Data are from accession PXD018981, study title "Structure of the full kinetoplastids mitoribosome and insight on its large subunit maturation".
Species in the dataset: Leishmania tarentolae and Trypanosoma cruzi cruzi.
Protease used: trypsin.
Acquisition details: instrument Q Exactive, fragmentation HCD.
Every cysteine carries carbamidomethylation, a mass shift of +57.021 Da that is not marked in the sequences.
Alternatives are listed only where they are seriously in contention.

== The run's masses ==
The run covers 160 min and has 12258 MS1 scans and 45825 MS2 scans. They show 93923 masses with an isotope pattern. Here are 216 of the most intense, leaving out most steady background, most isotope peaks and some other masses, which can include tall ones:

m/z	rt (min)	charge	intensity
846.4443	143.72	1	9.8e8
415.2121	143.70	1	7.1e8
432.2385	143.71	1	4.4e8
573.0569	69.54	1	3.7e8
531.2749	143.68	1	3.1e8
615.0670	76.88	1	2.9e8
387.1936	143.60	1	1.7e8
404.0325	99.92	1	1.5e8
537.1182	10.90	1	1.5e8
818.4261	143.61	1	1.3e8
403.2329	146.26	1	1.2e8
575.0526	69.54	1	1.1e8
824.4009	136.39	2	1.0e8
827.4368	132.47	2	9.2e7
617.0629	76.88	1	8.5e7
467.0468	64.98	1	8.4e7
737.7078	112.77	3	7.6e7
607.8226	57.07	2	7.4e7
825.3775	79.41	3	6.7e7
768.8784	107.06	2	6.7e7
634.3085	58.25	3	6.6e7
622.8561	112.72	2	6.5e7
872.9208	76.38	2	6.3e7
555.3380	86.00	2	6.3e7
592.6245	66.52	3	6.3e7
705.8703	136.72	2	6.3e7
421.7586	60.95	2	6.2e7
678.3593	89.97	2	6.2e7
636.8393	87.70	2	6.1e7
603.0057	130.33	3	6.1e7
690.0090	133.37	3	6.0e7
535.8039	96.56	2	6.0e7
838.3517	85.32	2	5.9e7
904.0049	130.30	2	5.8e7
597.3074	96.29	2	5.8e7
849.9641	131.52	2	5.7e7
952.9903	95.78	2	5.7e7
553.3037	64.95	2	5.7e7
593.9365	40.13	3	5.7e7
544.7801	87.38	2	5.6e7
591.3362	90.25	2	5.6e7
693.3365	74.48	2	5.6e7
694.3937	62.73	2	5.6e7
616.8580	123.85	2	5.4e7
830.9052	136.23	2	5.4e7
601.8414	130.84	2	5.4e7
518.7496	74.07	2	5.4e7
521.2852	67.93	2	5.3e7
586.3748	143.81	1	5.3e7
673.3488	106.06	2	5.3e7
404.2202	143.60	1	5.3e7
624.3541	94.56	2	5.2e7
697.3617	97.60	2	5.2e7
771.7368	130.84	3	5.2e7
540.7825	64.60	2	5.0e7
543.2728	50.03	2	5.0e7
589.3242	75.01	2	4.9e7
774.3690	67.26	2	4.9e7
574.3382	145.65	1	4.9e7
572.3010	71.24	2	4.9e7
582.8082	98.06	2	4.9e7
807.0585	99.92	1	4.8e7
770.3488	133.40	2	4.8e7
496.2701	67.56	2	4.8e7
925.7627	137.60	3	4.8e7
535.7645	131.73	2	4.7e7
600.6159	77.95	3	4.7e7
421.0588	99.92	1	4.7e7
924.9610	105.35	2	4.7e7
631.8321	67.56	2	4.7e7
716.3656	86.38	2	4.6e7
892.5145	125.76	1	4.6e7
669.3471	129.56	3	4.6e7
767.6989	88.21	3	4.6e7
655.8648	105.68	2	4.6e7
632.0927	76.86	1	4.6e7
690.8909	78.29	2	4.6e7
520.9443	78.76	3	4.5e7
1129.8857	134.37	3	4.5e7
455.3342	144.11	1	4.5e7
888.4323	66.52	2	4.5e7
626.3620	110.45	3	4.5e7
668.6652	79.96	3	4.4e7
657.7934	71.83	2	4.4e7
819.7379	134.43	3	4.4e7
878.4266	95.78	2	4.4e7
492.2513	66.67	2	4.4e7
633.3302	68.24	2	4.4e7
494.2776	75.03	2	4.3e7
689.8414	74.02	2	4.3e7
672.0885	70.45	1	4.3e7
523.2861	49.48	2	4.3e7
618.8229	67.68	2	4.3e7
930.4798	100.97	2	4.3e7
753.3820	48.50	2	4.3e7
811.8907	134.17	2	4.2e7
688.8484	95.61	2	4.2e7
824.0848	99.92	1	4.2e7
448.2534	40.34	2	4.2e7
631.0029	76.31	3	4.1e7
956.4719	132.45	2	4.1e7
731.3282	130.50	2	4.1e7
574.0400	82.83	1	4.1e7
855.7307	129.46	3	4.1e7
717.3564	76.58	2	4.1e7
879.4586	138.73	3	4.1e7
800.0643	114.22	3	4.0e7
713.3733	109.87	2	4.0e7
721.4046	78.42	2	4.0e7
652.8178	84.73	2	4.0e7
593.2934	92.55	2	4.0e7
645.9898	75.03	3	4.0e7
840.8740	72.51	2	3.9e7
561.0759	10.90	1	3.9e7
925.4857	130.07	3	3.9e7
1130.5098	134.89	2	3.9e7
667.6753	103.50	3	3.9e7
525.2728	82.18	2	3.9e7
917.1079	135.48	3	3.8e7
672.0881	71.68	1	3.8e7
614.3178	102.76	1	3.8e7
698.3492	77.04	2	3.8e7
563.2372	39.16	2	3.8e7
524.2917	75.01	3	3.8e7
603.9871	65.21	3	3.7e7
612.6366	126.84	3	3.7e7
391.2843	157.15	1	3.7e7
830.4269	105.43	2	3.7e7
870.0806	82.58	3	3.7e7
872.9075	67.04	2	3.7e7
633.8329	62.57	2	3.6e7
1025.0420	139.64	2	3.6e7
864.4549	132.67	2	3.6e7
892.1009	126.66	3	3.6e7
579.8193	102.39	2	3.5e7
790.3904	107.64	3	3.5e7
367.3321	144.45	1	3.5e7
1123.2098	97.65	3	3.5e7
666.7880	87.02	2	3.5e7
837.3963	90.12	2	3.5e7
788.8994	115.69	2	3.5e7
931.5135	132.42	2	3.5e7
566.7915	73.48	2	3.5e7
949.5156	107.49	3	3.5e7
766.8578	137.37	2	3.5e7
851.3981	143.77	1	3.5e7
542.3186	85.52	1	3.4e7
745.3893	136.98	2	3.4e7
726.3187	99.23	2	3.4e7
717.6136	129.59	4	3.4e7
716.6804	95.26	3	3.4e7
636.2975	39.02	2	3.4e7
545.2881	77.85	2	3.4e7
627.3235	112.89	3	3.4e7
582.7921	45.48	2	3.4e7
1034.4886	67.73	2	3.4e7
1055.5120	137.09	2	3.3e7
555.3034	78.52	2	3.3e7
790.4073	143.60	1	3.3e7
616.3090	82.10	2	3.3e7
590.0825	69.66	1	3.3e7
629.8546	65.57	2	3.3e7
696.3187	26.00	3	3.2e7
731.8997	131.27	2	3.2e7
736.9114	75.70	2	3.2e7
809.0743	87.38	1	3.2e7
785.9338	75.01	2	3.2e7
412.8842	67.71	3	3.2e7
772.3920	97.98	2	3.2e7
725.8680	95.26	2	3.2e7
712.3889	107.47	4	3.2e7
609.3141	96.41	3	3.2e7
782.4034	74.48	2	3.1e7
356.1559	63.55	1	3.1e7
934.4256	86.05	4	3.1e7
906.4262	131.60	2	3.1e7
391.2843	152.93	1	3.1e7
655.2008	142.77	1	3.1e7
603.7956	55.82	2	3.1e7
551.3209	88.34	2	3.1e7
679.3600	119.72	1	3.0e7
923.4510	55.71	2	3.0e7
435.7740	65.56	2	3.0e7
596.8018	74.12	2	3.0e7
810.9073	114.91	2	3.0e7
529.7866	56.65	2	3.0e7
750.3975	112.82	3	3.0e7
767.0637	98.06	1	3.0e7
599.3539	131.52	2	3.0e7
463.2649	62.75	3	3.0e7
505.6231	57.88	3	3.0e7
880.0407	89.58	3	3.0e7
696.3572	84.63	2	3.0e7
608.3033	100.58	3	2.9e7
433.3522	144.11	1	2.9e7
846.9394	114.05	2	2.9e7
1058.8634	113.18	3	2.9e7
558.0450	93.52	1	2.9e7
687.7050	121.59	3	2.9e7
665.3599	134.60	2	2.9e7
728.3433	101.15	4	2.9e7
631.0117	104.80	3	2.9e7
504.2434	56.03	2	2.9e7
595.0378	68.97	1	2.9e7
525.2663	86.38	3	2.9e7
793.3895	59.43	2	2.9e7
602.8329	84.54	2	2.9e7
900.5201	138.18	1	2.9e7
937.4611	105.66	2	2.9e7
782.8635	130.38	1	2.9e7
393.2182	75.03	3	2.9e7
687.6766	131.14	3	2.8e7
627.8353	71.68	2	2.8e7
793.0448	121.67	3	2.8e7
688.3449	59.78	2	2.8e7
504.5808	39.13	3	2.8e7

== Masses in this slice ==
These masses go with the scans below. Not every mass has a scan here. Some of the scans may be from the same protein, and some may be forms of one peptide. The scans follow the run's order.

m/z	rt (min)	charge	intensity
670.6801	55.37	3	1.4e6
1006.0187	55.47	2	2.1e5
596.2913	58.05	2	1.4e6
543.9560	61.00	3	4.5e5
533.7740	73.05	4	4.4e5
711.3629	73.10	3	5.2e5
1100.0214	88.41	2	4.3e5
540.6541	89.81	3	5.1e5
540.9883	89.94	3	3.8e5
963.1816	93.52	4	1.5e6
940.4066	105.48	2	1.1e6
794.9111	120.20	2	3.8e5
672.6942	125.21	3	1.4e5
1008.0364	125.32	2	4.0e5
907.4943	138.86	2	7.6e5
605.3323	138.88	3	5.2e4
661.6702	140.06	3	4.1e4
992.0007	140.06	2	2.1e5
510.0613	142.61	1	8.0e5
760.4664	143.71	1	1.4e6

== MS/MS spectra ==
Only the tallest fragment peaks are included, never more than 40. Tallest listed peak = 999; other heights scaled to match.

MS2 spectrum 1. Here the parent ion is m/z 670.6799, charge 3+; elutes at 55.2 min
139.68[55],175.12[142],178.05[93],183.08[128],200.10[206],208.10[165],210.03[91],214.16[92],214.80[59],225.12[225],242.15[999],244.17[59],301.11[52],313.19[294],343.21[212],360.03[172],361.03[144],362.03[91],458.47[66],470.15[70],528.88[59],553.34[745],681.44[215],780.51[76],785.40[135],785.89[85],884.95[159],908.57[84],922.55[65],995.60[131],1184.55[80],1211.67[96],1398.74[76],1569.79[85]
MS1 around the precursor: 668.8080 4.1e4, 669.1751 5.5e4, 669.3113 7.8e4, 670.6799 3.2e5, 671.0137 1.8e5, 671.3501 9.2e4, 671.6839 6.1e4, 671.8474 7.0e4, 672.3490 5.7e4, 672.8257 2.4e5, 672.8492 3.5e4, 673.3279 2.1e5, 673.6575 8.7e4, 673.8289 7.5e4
Peak labels:
y1: 175.12
y3: 343.21
y5: 553.34
y6: 681.44
y7: 780.51
y9: 908.57
y10: 995.60
y12: 1211.67
y16: 1569.79
y16^2+: 785.40
y18^2+: 884.95
b2: 242.15
b3: 313.19
b2-NH3: 225.12
a2: 214.16
QA internal: 200.10
QGD internal: 301.11
Proposed peptide: LQAQGDGEESSGAVKPLPAR
Posterior probability: 0.99

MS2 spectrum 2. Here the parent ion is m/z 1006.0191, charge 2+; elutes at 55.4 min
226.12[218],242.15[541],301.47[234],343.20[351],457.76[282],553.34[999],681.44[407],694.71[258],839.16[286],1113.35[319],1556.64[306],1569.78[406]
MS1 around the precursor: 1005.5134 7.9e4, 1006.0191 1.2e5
Peak labels:
y3: 343.20
y5: 553.34
y6: 681.44
y16: 1569.78
b2: 242.15
Proposed peptide: LQAQGDGEESSGAVKPLPAR picked at isotope +1
Posterior probability: 0.90

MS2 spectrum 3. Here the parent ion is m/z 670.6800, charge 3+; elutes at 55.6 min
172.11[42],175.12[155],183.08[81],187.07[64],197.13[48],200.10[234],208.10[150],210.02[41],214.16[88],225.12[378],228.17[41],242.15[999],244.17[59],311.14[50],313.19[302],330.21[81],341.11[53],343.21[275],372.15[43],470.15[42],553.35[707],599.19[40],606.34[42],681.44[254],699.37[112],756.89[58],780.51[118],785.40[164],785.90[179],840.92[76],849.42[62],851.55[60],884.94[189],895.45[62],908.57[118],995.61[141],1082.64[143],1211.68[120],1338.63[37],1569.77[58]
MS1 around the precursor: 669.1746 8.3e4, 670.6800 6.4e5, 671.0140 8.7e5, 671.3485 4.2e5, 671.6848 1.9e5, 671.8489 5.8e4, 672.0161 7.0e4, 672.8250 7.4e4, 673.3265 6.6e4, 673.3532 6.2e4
Same precursor as scan 1 and at about the same time. The peaks in common include scan 1's y5, y6, y7, y9, y10, y12, y16^2+ and y18^2+.
Peak labels:
y1: 175.12
y3: 343.21
y3^2+: 172.11
y5: 553.35
y6: 681.44
y7: 780.51
y8: 851.55
y9: 908.57
y10: 995.61
y11: 1082.64
y12: 1211.68
y12^2+: 606.34
y14^2+: 699.37
y15^2+: 756.89
y16^2+: 785.40
y17^2+: 849.42
y18^2+: 884.94
b2: 242.15
b3: 313.19
y17-NH3^2+: 840.92
b2-NH3: 225.12
a2: 214.16
GE internal: 187.07
QA internal: 200.10
VK internal: 228.17
AQGD internal: 372.15
y16^2+ isotope: 785.90
Proposed peptide: LQAQGDGEESSGAVKPLPAR
Posterior probability: 0.99

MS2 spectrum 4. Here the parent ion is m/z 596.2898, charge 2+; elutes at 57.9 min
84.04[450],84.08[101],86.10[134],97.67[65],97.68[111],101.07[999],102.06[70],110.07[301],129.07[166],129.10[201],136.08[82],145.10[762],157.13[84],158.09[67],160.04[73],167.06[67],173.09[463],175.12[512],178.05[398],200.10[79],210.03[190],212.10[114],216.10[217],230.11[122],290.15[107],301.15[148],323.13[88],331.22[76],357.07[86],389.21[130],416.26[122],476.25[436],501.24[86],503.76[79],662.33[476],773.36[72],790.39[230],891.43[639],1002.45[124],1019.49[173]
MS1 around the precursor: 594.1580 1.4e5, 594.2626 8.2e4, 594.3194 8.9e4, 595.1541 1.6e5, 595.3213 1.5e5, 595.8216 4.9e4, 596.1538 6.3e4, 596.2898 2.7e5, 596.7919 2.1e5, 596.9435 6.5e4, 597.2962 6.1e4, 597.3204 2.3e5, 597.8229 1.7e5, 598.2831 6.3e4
Peak labels:
y1: 175.12
y2: 290.15
y3: 389.21
y4: 476.25
y5: 662.33
y6: 790.39
y7: 891.43
y8: 1019.49
b2: 173.09
b3: 301.15
y1-NH3: 158.09
y6-NH3: 773.36
y8-H2O^2+: 501.24
a2: 145.10
AQ internal: 200.10
QT-H2O internal: 212.10
QT internal: 230.11
imm(Q-NH3): 84.04
imm(Q): 101.07
Proposed peptide: TAQTQWSVDR
Posterior probability: 0.99

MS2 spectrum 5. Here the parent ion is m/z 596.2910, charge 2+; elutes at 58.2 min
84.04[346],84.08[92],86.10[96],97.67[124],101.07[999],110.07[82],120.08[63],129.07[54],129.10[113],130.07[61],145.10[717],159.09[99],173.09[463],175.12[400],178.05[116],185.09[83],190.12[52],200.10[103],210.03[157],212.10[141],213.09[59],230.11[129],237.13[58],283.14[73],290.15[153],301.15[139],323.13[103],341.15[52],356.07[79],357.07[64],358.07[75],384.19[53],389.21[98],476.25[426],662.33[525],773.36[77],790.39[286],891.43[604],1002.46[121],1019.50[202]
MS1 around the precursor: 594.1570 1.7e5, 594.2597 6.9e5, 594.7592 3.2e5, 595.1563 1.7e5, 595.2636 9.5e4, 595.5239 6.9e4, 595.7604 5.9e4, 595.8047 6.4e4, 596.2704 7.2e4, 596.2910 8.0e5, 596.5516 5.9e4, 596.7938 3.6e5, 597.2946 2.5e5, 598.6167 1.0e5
The same precursor as scan 4 and at about the same time. Recurring here: that scan's y1, y2, y3, y4, y5, y6, y7 and y8.
Peak labels:
y1: 175.12
y2: 290.15
y3: 389.21
y4: 476.25
y5: 662.33
y6: 790.39
y7: 891.43
y8: 1019.50
b2: 173.09
b3: 301.15
y6-NH3: 773.36
y8-NH3: 1002.46
b3-H2O: 283.14
b4-H2O: 384.19
a2: 145.10
AQ internal: 200.10
QT-H2O internal: 212.10
QT internal: 230.11
imm(Q-NH3): 84.04
imm(Q): 101.07
imm(W): 159.09
Proposed peptide: TAQTQWSVDR
Posterior probability: 0.99

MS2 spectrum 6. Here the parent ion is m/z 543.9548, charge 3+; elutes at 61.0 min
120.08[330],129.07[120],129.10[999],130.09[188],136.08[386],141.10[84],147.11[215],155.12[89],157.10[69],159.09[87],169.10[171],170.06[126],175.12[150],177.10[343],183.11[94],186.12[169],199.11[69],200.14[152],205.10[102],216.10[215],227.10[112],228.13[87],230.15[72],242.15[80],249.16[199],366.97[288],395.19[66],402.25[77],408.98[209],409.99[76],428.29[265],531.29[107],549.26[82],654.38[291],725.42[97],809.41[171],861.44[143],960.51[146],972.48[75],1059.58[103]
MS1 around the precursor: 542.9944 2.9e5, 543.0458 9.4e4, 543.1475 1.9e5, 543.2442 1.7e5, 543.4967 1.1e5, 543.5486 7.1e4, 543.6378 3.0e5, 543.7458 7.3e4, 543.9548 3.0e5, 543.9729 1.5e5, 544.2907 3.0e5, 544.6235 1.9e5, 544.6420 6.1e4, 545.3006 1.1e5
Peak labels:
y1: 175.12
y3: 402.25
y4: 531.29
y7: 861.44
y8: 960.51
y9: 1059.58
b2: 216.10
Proposed peptide: TNNLQVVDSKEINR
Posterior probability: 0.90
Likely also present: GFTKDVAGKAPEPAIK [z=3] - y1 147.11, b2 205.10, y4 428.29, b5 549.26, y6 654.38, y7 725.42

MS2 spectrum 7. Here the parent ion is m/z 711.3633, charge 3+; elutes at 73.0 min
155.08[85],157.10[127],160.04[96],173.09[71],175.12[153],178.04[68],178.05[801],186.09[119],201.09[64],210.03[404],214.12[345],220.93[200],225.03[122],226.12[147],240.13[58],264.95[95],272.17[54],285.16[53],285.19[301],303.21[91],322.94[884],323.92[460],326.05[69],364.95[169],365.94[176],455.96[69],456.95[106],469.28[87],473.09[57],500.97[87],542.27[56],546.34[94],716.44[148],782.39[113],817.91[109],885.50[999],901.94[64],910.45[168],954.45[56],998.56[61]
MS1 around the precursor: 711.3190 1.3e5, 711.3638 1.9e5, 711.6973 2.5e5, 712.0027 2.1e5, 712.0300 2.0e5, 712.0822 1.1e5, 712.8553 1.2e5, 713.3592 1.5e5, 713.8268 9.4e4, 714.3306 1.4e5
Peak labels:
y2: 303.21
y4: 546.34
y6: 716.44
y14^2+: 782.39
y15^2+: 817.91
y17^2+: 910.45
b2: 157.10
b3: 214.12
y17-NH3^2+: 901.94
Proposed peptide: VGGVGQANADDFDAVAVKDRK
Posterior probability: 0.90

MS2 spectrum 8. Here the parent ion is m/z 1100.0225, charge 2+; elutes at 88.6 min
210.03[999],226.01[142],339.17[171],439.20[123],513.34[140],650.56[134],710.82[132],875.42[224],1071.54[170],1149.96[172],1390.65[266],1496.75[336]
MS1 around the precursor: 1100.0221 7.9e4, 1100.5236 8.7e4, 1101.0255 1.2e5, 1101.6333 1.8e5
Peak labels:
y8: 875.42
y10: 1071.54
y15: 1496.75
b3-NH3: 339.17
Proposed peptide: QLNMSEPADAAPVPTADTNTR
Posterior probability: 0.60

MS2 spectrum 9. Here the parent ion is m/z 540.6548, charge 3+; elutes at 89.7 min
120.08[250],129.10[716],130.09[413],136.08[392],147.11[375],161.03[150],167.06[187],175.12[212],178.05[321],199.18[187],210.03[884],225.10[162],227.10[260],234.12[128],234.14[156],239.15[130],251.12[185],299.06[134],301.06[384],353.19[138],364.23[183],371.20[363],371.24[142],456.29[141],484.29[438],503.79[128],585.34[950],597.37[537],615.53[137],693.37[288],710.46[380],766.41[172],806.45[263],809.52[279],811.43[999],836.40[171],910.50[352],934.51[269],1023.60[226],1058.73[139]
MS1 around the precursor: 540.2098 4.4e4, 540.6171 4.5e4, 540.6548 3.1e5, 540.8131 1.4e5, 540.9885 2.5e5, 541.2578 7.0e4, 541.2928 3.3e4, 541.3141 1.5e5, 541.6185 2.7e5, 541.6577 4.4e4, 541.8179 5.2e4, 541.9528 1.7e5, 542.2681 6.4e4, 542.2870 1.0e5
Peak labels:
y1: 147.11
y2: 234.14
y3: 371.20
y4: 484.29
y5: 597.37
y6: 710.46
y7: 809.52
b4: 456.29
b5: 585.34
b7: 811.43
b8: 910.50
b9: 1023.60
y1-H2O: 129.10
y1-NH3: 130.09
y3-H2O: 353.19
b2-NH3: 239.15
b2-NH3^2+: 120.08
HS internal: 225.10
EP internal: 227.10
LIH internal: 364.23
Proposed peptide: VRLSEPEVLLIHSK
Posterior probability: 0.99

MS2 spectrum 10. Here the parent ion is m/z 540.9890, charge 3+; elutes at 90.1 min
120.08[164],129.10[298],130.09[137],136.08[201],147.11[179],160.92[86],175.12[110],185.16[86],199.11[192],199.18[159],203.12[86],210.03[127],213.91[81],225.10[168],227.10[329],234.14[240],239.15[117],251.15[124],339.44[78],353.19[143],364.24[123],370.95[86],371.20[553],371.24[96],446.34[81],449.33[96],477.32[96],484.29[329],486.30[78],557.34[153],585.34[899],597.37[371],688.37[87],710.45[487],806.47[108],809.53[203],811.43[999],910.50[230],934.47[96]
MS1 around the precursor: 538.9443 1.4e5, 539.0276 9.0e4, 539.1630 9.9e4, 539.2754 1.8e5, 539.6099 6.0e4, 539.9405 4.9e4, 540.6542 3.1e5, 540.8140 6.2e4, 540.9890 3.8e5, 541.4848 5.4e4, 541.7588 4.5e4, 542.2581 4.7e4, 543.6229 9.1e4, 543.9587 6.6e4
Peak labels:
y1: 147.11
y2: 234.14
y3: 371.20
y4: 484.29
y5: 597.37
y6: 710.45
y7: 809.53
b5: 585.34
b7: 811.43
b8: 910.50
y1-H2O: 129.10
y1-NH3: 130.09
y3-H2O: 353.19
b2-NH3: 239.15
b2-NH3^2+: 120.08
a5: 557.34
EP-CO internal: 199.11
HS internal: 225.10
EP internal: 227.10
IH internal: 251.15
LIH internal: 364.24
LLIH internal: 477.32
Proposed peptide: VRLSEPEVLLIHSK picked at isotope +1
Posterior probability: 0.99

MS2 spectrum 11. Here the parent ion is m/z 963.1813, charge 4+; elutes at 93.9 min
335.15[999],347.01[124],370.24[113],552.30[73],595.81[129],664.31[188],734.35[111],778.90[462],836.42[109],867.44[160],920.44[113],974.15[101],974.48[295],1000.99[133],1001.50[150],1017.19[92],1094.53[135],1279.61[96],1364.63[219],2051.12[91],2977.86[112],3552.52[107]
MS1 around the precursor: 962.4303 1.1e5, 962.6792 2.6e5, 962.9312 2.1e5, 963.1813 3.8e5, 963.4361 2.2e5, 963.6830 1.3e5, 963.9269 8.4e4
Peak labels: no ion series assigned
Proposed peptide: none found

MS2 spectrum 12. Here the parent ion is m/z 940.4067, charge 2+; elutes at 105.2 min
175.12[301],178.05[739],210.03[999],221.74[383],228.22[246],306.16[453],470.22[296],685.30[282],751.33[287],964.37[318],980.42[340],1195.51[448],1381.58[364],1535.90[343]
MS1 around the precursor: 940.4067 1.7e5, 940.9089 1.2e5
Peak labels:
y1: 175.12
y2: 306.16
y6: 751.33
y8: 980.42
y10: 1195.51
y11: 1381.58
b6: 685.30
Proposed peptide: NPTDAWNTTQMAQDMR
Posterior probability: 0.90

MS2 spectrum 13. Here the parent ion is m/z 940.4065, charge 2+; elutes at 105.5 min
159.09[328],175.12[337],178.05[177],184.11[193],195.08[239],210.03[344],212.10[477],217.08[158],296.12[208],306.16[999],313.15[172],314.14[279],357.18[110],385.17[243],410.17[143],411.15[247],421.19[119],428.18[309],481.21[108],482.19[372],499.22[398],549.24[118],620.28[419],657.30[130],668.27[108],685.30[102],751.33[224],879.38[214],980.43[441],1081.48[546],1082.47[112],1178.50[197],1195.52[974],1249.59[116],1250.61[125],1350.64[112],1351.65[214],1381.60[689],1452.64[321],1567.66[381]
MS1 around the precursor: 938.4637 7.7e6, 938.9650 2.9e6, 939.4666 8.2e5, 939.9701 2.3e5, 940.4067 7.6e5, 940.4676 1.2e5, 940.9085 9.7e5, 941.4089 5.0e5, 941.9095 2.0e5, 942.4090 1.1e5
The same precursor as scan 12 and at about the same time. Shared peaks include scan 12's b6, y1, y2, y6, y8, y10 and y11.
Peak labels:
y1: 175.12
y2: 306.16
y3: 421.19
y4: 549.24
y5: 620.28
y6: 751.33
y7: 879.38
y8: 980.43
y9: 1081.48
y10: 1195.52
y11: 1381.60
y12: 1452.64
y13: 1567.66
b2: 212.10
b3: 313.15
b4: 428.18
b5: 499.22
b6: 685.30
y10-NH3: 1178.50
b2-NH3: 195.08
b3-NH3: 296.12
b4-H2O: 410.17
b4-NH3: 411.15
b5-H2O: 481.21
b5-NH3: 482.19
b6-NH3: 668.27
a2: 184.11
a6: 657.30
TD internal: 217.08
PTD internal: 314.14
PTDA internal: 385.17
imm(W): 159.09
Proposed peptide: NPTDAWNTTQMAQDMR
Posterior probability: 0.99

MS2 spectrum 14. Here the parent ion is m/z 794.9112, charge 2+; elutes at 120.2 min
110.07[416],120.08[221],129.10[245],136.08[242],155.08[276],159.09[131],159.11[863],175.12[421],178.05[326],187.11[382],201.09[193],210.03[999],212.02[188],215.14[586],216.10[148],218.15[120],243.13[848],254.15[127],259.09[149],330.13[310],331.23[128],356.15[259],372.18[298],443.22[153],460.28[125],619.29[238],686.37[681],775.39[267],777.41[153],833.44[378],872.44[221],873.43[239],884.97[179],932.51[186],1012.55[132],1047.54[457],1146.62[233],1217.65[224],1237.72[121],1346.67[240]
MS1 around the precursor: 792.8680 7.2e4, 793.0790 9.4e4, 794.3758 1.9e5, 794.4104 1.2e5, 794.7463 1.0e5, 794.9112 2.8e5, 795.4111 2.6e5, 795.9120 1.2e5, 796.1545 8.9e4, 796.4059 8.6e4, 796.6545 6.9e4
Peak labels:
y2: 218.15
y3: 331.23
y4: 460.28
y6: 686.37
y7: 833.44
y8: 932.51
y9: 1047.54
y10: 1146.62
y11: 1217.65
y12: 1346.67
b2: 243.13
b3: 372.18
b4: 443.22
y1-H2O: 129.10
a2: 215.14
EA internal: 201.09
EE internal: 259.09
EEA internal: 330.13
PEE internal: 356.15
imm(F): 120.08
Proposed peptide: IEEAVDVFPEELAK
Posterior probability: 0.99

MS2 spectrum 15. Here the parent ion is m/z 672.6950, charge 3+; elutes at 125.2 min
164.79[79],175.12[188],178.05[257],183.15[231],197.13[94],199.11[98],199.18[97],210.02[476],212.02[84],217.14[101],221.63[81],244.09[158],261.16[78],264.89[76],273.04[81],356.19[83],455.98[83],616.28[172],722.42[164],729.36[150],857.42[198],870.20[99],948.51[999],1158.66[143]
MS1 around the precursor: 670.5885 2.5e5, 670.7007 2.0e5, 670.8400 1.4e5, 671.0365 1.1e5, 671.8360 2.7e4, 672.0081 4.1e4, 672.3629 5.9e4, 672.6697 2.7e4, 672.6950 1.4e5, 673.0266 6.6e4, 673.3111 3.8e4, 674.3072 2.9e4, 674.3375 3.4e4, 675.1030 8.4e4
Peak labels:
y1: 175.12
y6: 722.42
y8: 948.51
y10: 1158.66
b5: 616.28
b6: 729.36
b7: 857.42
a2: 217.14
QNI internal: 356.19
Proposed peptide: MIEQNIQPLPETYVALR picked at isotope +1
Posterior probability: 0.90

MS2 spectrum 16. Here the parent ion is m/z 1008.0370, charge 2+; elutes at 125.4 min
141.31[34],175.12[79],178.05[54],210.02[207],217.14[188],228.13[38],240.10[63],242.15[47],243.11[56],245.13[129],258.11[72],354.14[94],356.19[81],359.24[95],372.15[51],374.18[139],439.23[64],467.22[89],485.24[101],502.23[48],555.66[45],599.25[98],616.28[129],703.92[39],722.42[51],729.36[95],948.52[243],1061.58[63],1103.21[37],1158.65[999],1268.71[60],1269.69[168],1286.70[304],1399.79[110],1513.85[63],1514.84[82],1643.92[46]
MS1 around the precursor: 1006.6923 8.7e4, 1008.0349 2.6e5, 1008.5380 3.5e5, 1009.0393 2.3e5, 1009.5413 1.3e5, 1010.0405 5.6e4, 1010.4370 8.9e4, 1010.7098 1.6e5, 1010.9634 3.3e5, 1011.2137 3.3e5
Peak labels:
y1: 175.12
y3: 359.24
y6: 722.42
y8: 948.52
y10: 1158.65
y11: 1286.70
y12: 1399.79
y13: 1513.85
b2: 245.13
b3: 374.18
b4: 502.23
b5: 616.28
b6: 729.36
y11-H2O: 1268.71
y11-NH3: 1269.69
b5-NH3: 599.25
a2: 217.14
NI internal: 228.13
EQ-H2O internal: 240.10
IQ internal: 242.15
QN internal: 243.11
EQ internal: 258.11
EQN-H2O internal: 354.14
QNI internal: 356.19
EQN internal: 372.15
IEQN internal: 485.24
Proposed peptide: MIEQNIQPLPETYVALR
Posterior probability: 0.99

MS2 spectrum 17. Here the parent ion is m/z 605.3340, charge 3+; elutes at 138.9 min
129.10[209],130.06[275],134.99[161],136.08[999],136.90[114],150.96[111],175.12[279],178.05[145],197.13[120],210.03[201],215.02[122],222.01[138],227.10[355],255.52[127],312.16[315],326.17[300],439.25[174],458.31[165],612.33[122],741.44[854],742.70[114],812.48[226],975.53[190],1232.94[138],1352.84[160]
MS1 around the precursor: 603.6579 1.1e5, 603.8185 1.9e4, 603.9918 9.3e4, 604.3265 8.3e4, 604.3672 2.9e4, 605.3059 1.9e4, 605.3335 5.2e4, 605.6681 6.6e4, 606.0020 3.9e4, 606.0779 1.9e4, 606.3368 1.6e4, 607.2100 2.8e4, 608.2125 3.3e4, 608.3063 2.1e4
Peak labels:
y1: 175.12
y4: 458.31
y6: 741.44
y7: 812.48
y8: 975.53
b3-H2O: 312.16
PE internal: 227.10
PEV internal: 326.17
PEVL internal: 439.25
imm(Y): 136.08
Proposed peptide: ESLAPEVLYAPWGILR
Posterior probability: 0.90

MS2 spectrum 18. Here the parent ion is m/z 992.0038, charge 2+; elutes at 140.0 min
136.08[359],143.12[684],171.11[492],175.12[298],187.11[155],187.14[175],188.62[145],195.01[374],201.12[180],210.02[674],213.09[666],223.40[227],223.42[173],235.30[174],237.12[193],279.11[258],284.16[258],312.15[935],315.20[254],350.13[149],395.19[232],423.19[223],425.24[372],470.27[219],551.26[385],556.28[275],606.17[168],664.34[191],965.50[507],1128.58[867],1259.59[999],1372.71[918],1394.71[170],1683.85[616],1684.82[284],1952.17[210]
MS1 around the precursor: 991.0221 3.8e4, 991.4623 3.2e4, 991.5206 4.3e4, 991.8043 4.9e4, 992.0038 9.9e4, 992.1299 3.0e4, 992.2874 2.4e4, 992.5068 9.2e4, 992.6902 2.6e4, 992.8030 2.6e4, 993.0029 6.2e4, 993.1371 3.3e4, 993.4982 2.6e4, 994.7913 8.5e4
Peak labels:
y1: 175.12
y5: 551.26
y6: 664.34
y9: 965.50
y10: 1128.58
y11: 1259.59
y12: 1372.71
y15: 1683.85
b2: 171.11
y10-NH3^2+: 556.28
a2: 143.12
SL internal: 201.12
PD internal: 213.09
PDV internal: 312.15
PDVL internal: 425.24
imm(Y): 136.08
Proposed peptide: GIEPDVLMYTSLISTMGR
Posterior probability: 0.99

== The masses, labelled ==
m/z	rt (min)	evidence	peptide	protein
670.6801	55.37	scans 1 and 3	LQAQGDGEESSGAVKPLPAR	Uncharacterized protein (A0A640KIB6)
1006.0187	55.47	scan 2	LQAQGDGEESSGAVKPLPAR picked at isotope +1	Uncharacterized protein (A0A640KIB6)
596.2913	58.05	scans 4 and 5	TAQTQWSVDR	Uncharacterized protein (A0A640KIB6)
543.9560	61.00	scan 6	TNNLQVVDSKEINR	Uncharacterized protein (A0A640KIB6)
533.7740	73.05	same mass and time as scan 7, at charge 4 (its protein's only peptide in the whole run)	VGGVGQANADDFDAVAVKDRK	Nodulin-like domain-containing protein (A0A640KSC1) (rests on one peptide)
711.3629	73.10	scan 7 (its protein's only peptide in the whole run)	VGGVGQANADDFDAVAVKDRK	Nodulin-like domain-containing protein (A0A640KSC1) (rests on one peptide)
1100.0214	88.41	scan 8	QLNMSEPADAAPVPTADTNTR (uncertain)	Uncharacterized protein (A0A640KIB6), if the peptide is right
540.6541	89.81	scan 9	VRLSEPEVLLIHSK	Uncharacterized protein (A0A640KIB6)
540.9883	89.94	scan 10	VRLSEPEVLLIHSK picked at isotope +1	Uncharacterized protein (A0A640KIB6)
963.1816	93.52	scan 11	unassigned	-
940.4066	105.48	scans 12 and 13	NPTDAWNTTQMAQDMR	Uncharacterized protein (A0A640KIB6)
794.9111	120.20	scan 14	IEEAVDVFPEELAK	Uncharacterized protein (A0A640KIB6)
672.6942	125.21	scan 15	MIEQNIQPLPETYVALR picked at isotope +1	Uncharacterized protein (A0A640KIB6)
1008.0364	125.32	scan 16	MIEQNIQPLPETYVALR	Uncharacterized protein (A0A640KIB6)
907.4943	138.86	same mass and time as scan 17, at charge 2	ESLAPEVLYAPWGILR	Uncharacterized protein (A0A640KIB6)
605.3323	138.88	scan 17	ESLAPEVLYAPWGILR	Uncharacterized protein (A0A640KIB6)
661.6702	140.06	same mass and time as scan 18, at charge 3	GIEPDVLMYTSLISTMGR	Uncharacterized protein (A0A640KIB6)
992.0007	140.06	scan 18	GIEPDVLMYTSLISTMGR	Uncharacterized protein (A0A640KIB6)
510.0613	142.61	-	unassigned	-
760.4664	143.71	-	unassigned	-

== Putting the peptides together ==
- Scans 1, 2, 3, 4, 5, 6, 9, 10, 12, 13, 14, 15, 16, 17 and 18: 9 peptides of Uncharacterized protein (LtaPh_2315100, A0A640KIB6). These scans cover residues 97-114, 128-144, 162-175, 257-272, 389-404, 425-438, 536-549, 696-705 and 759-778 of its 806 residues. Scan 8 may belong here too.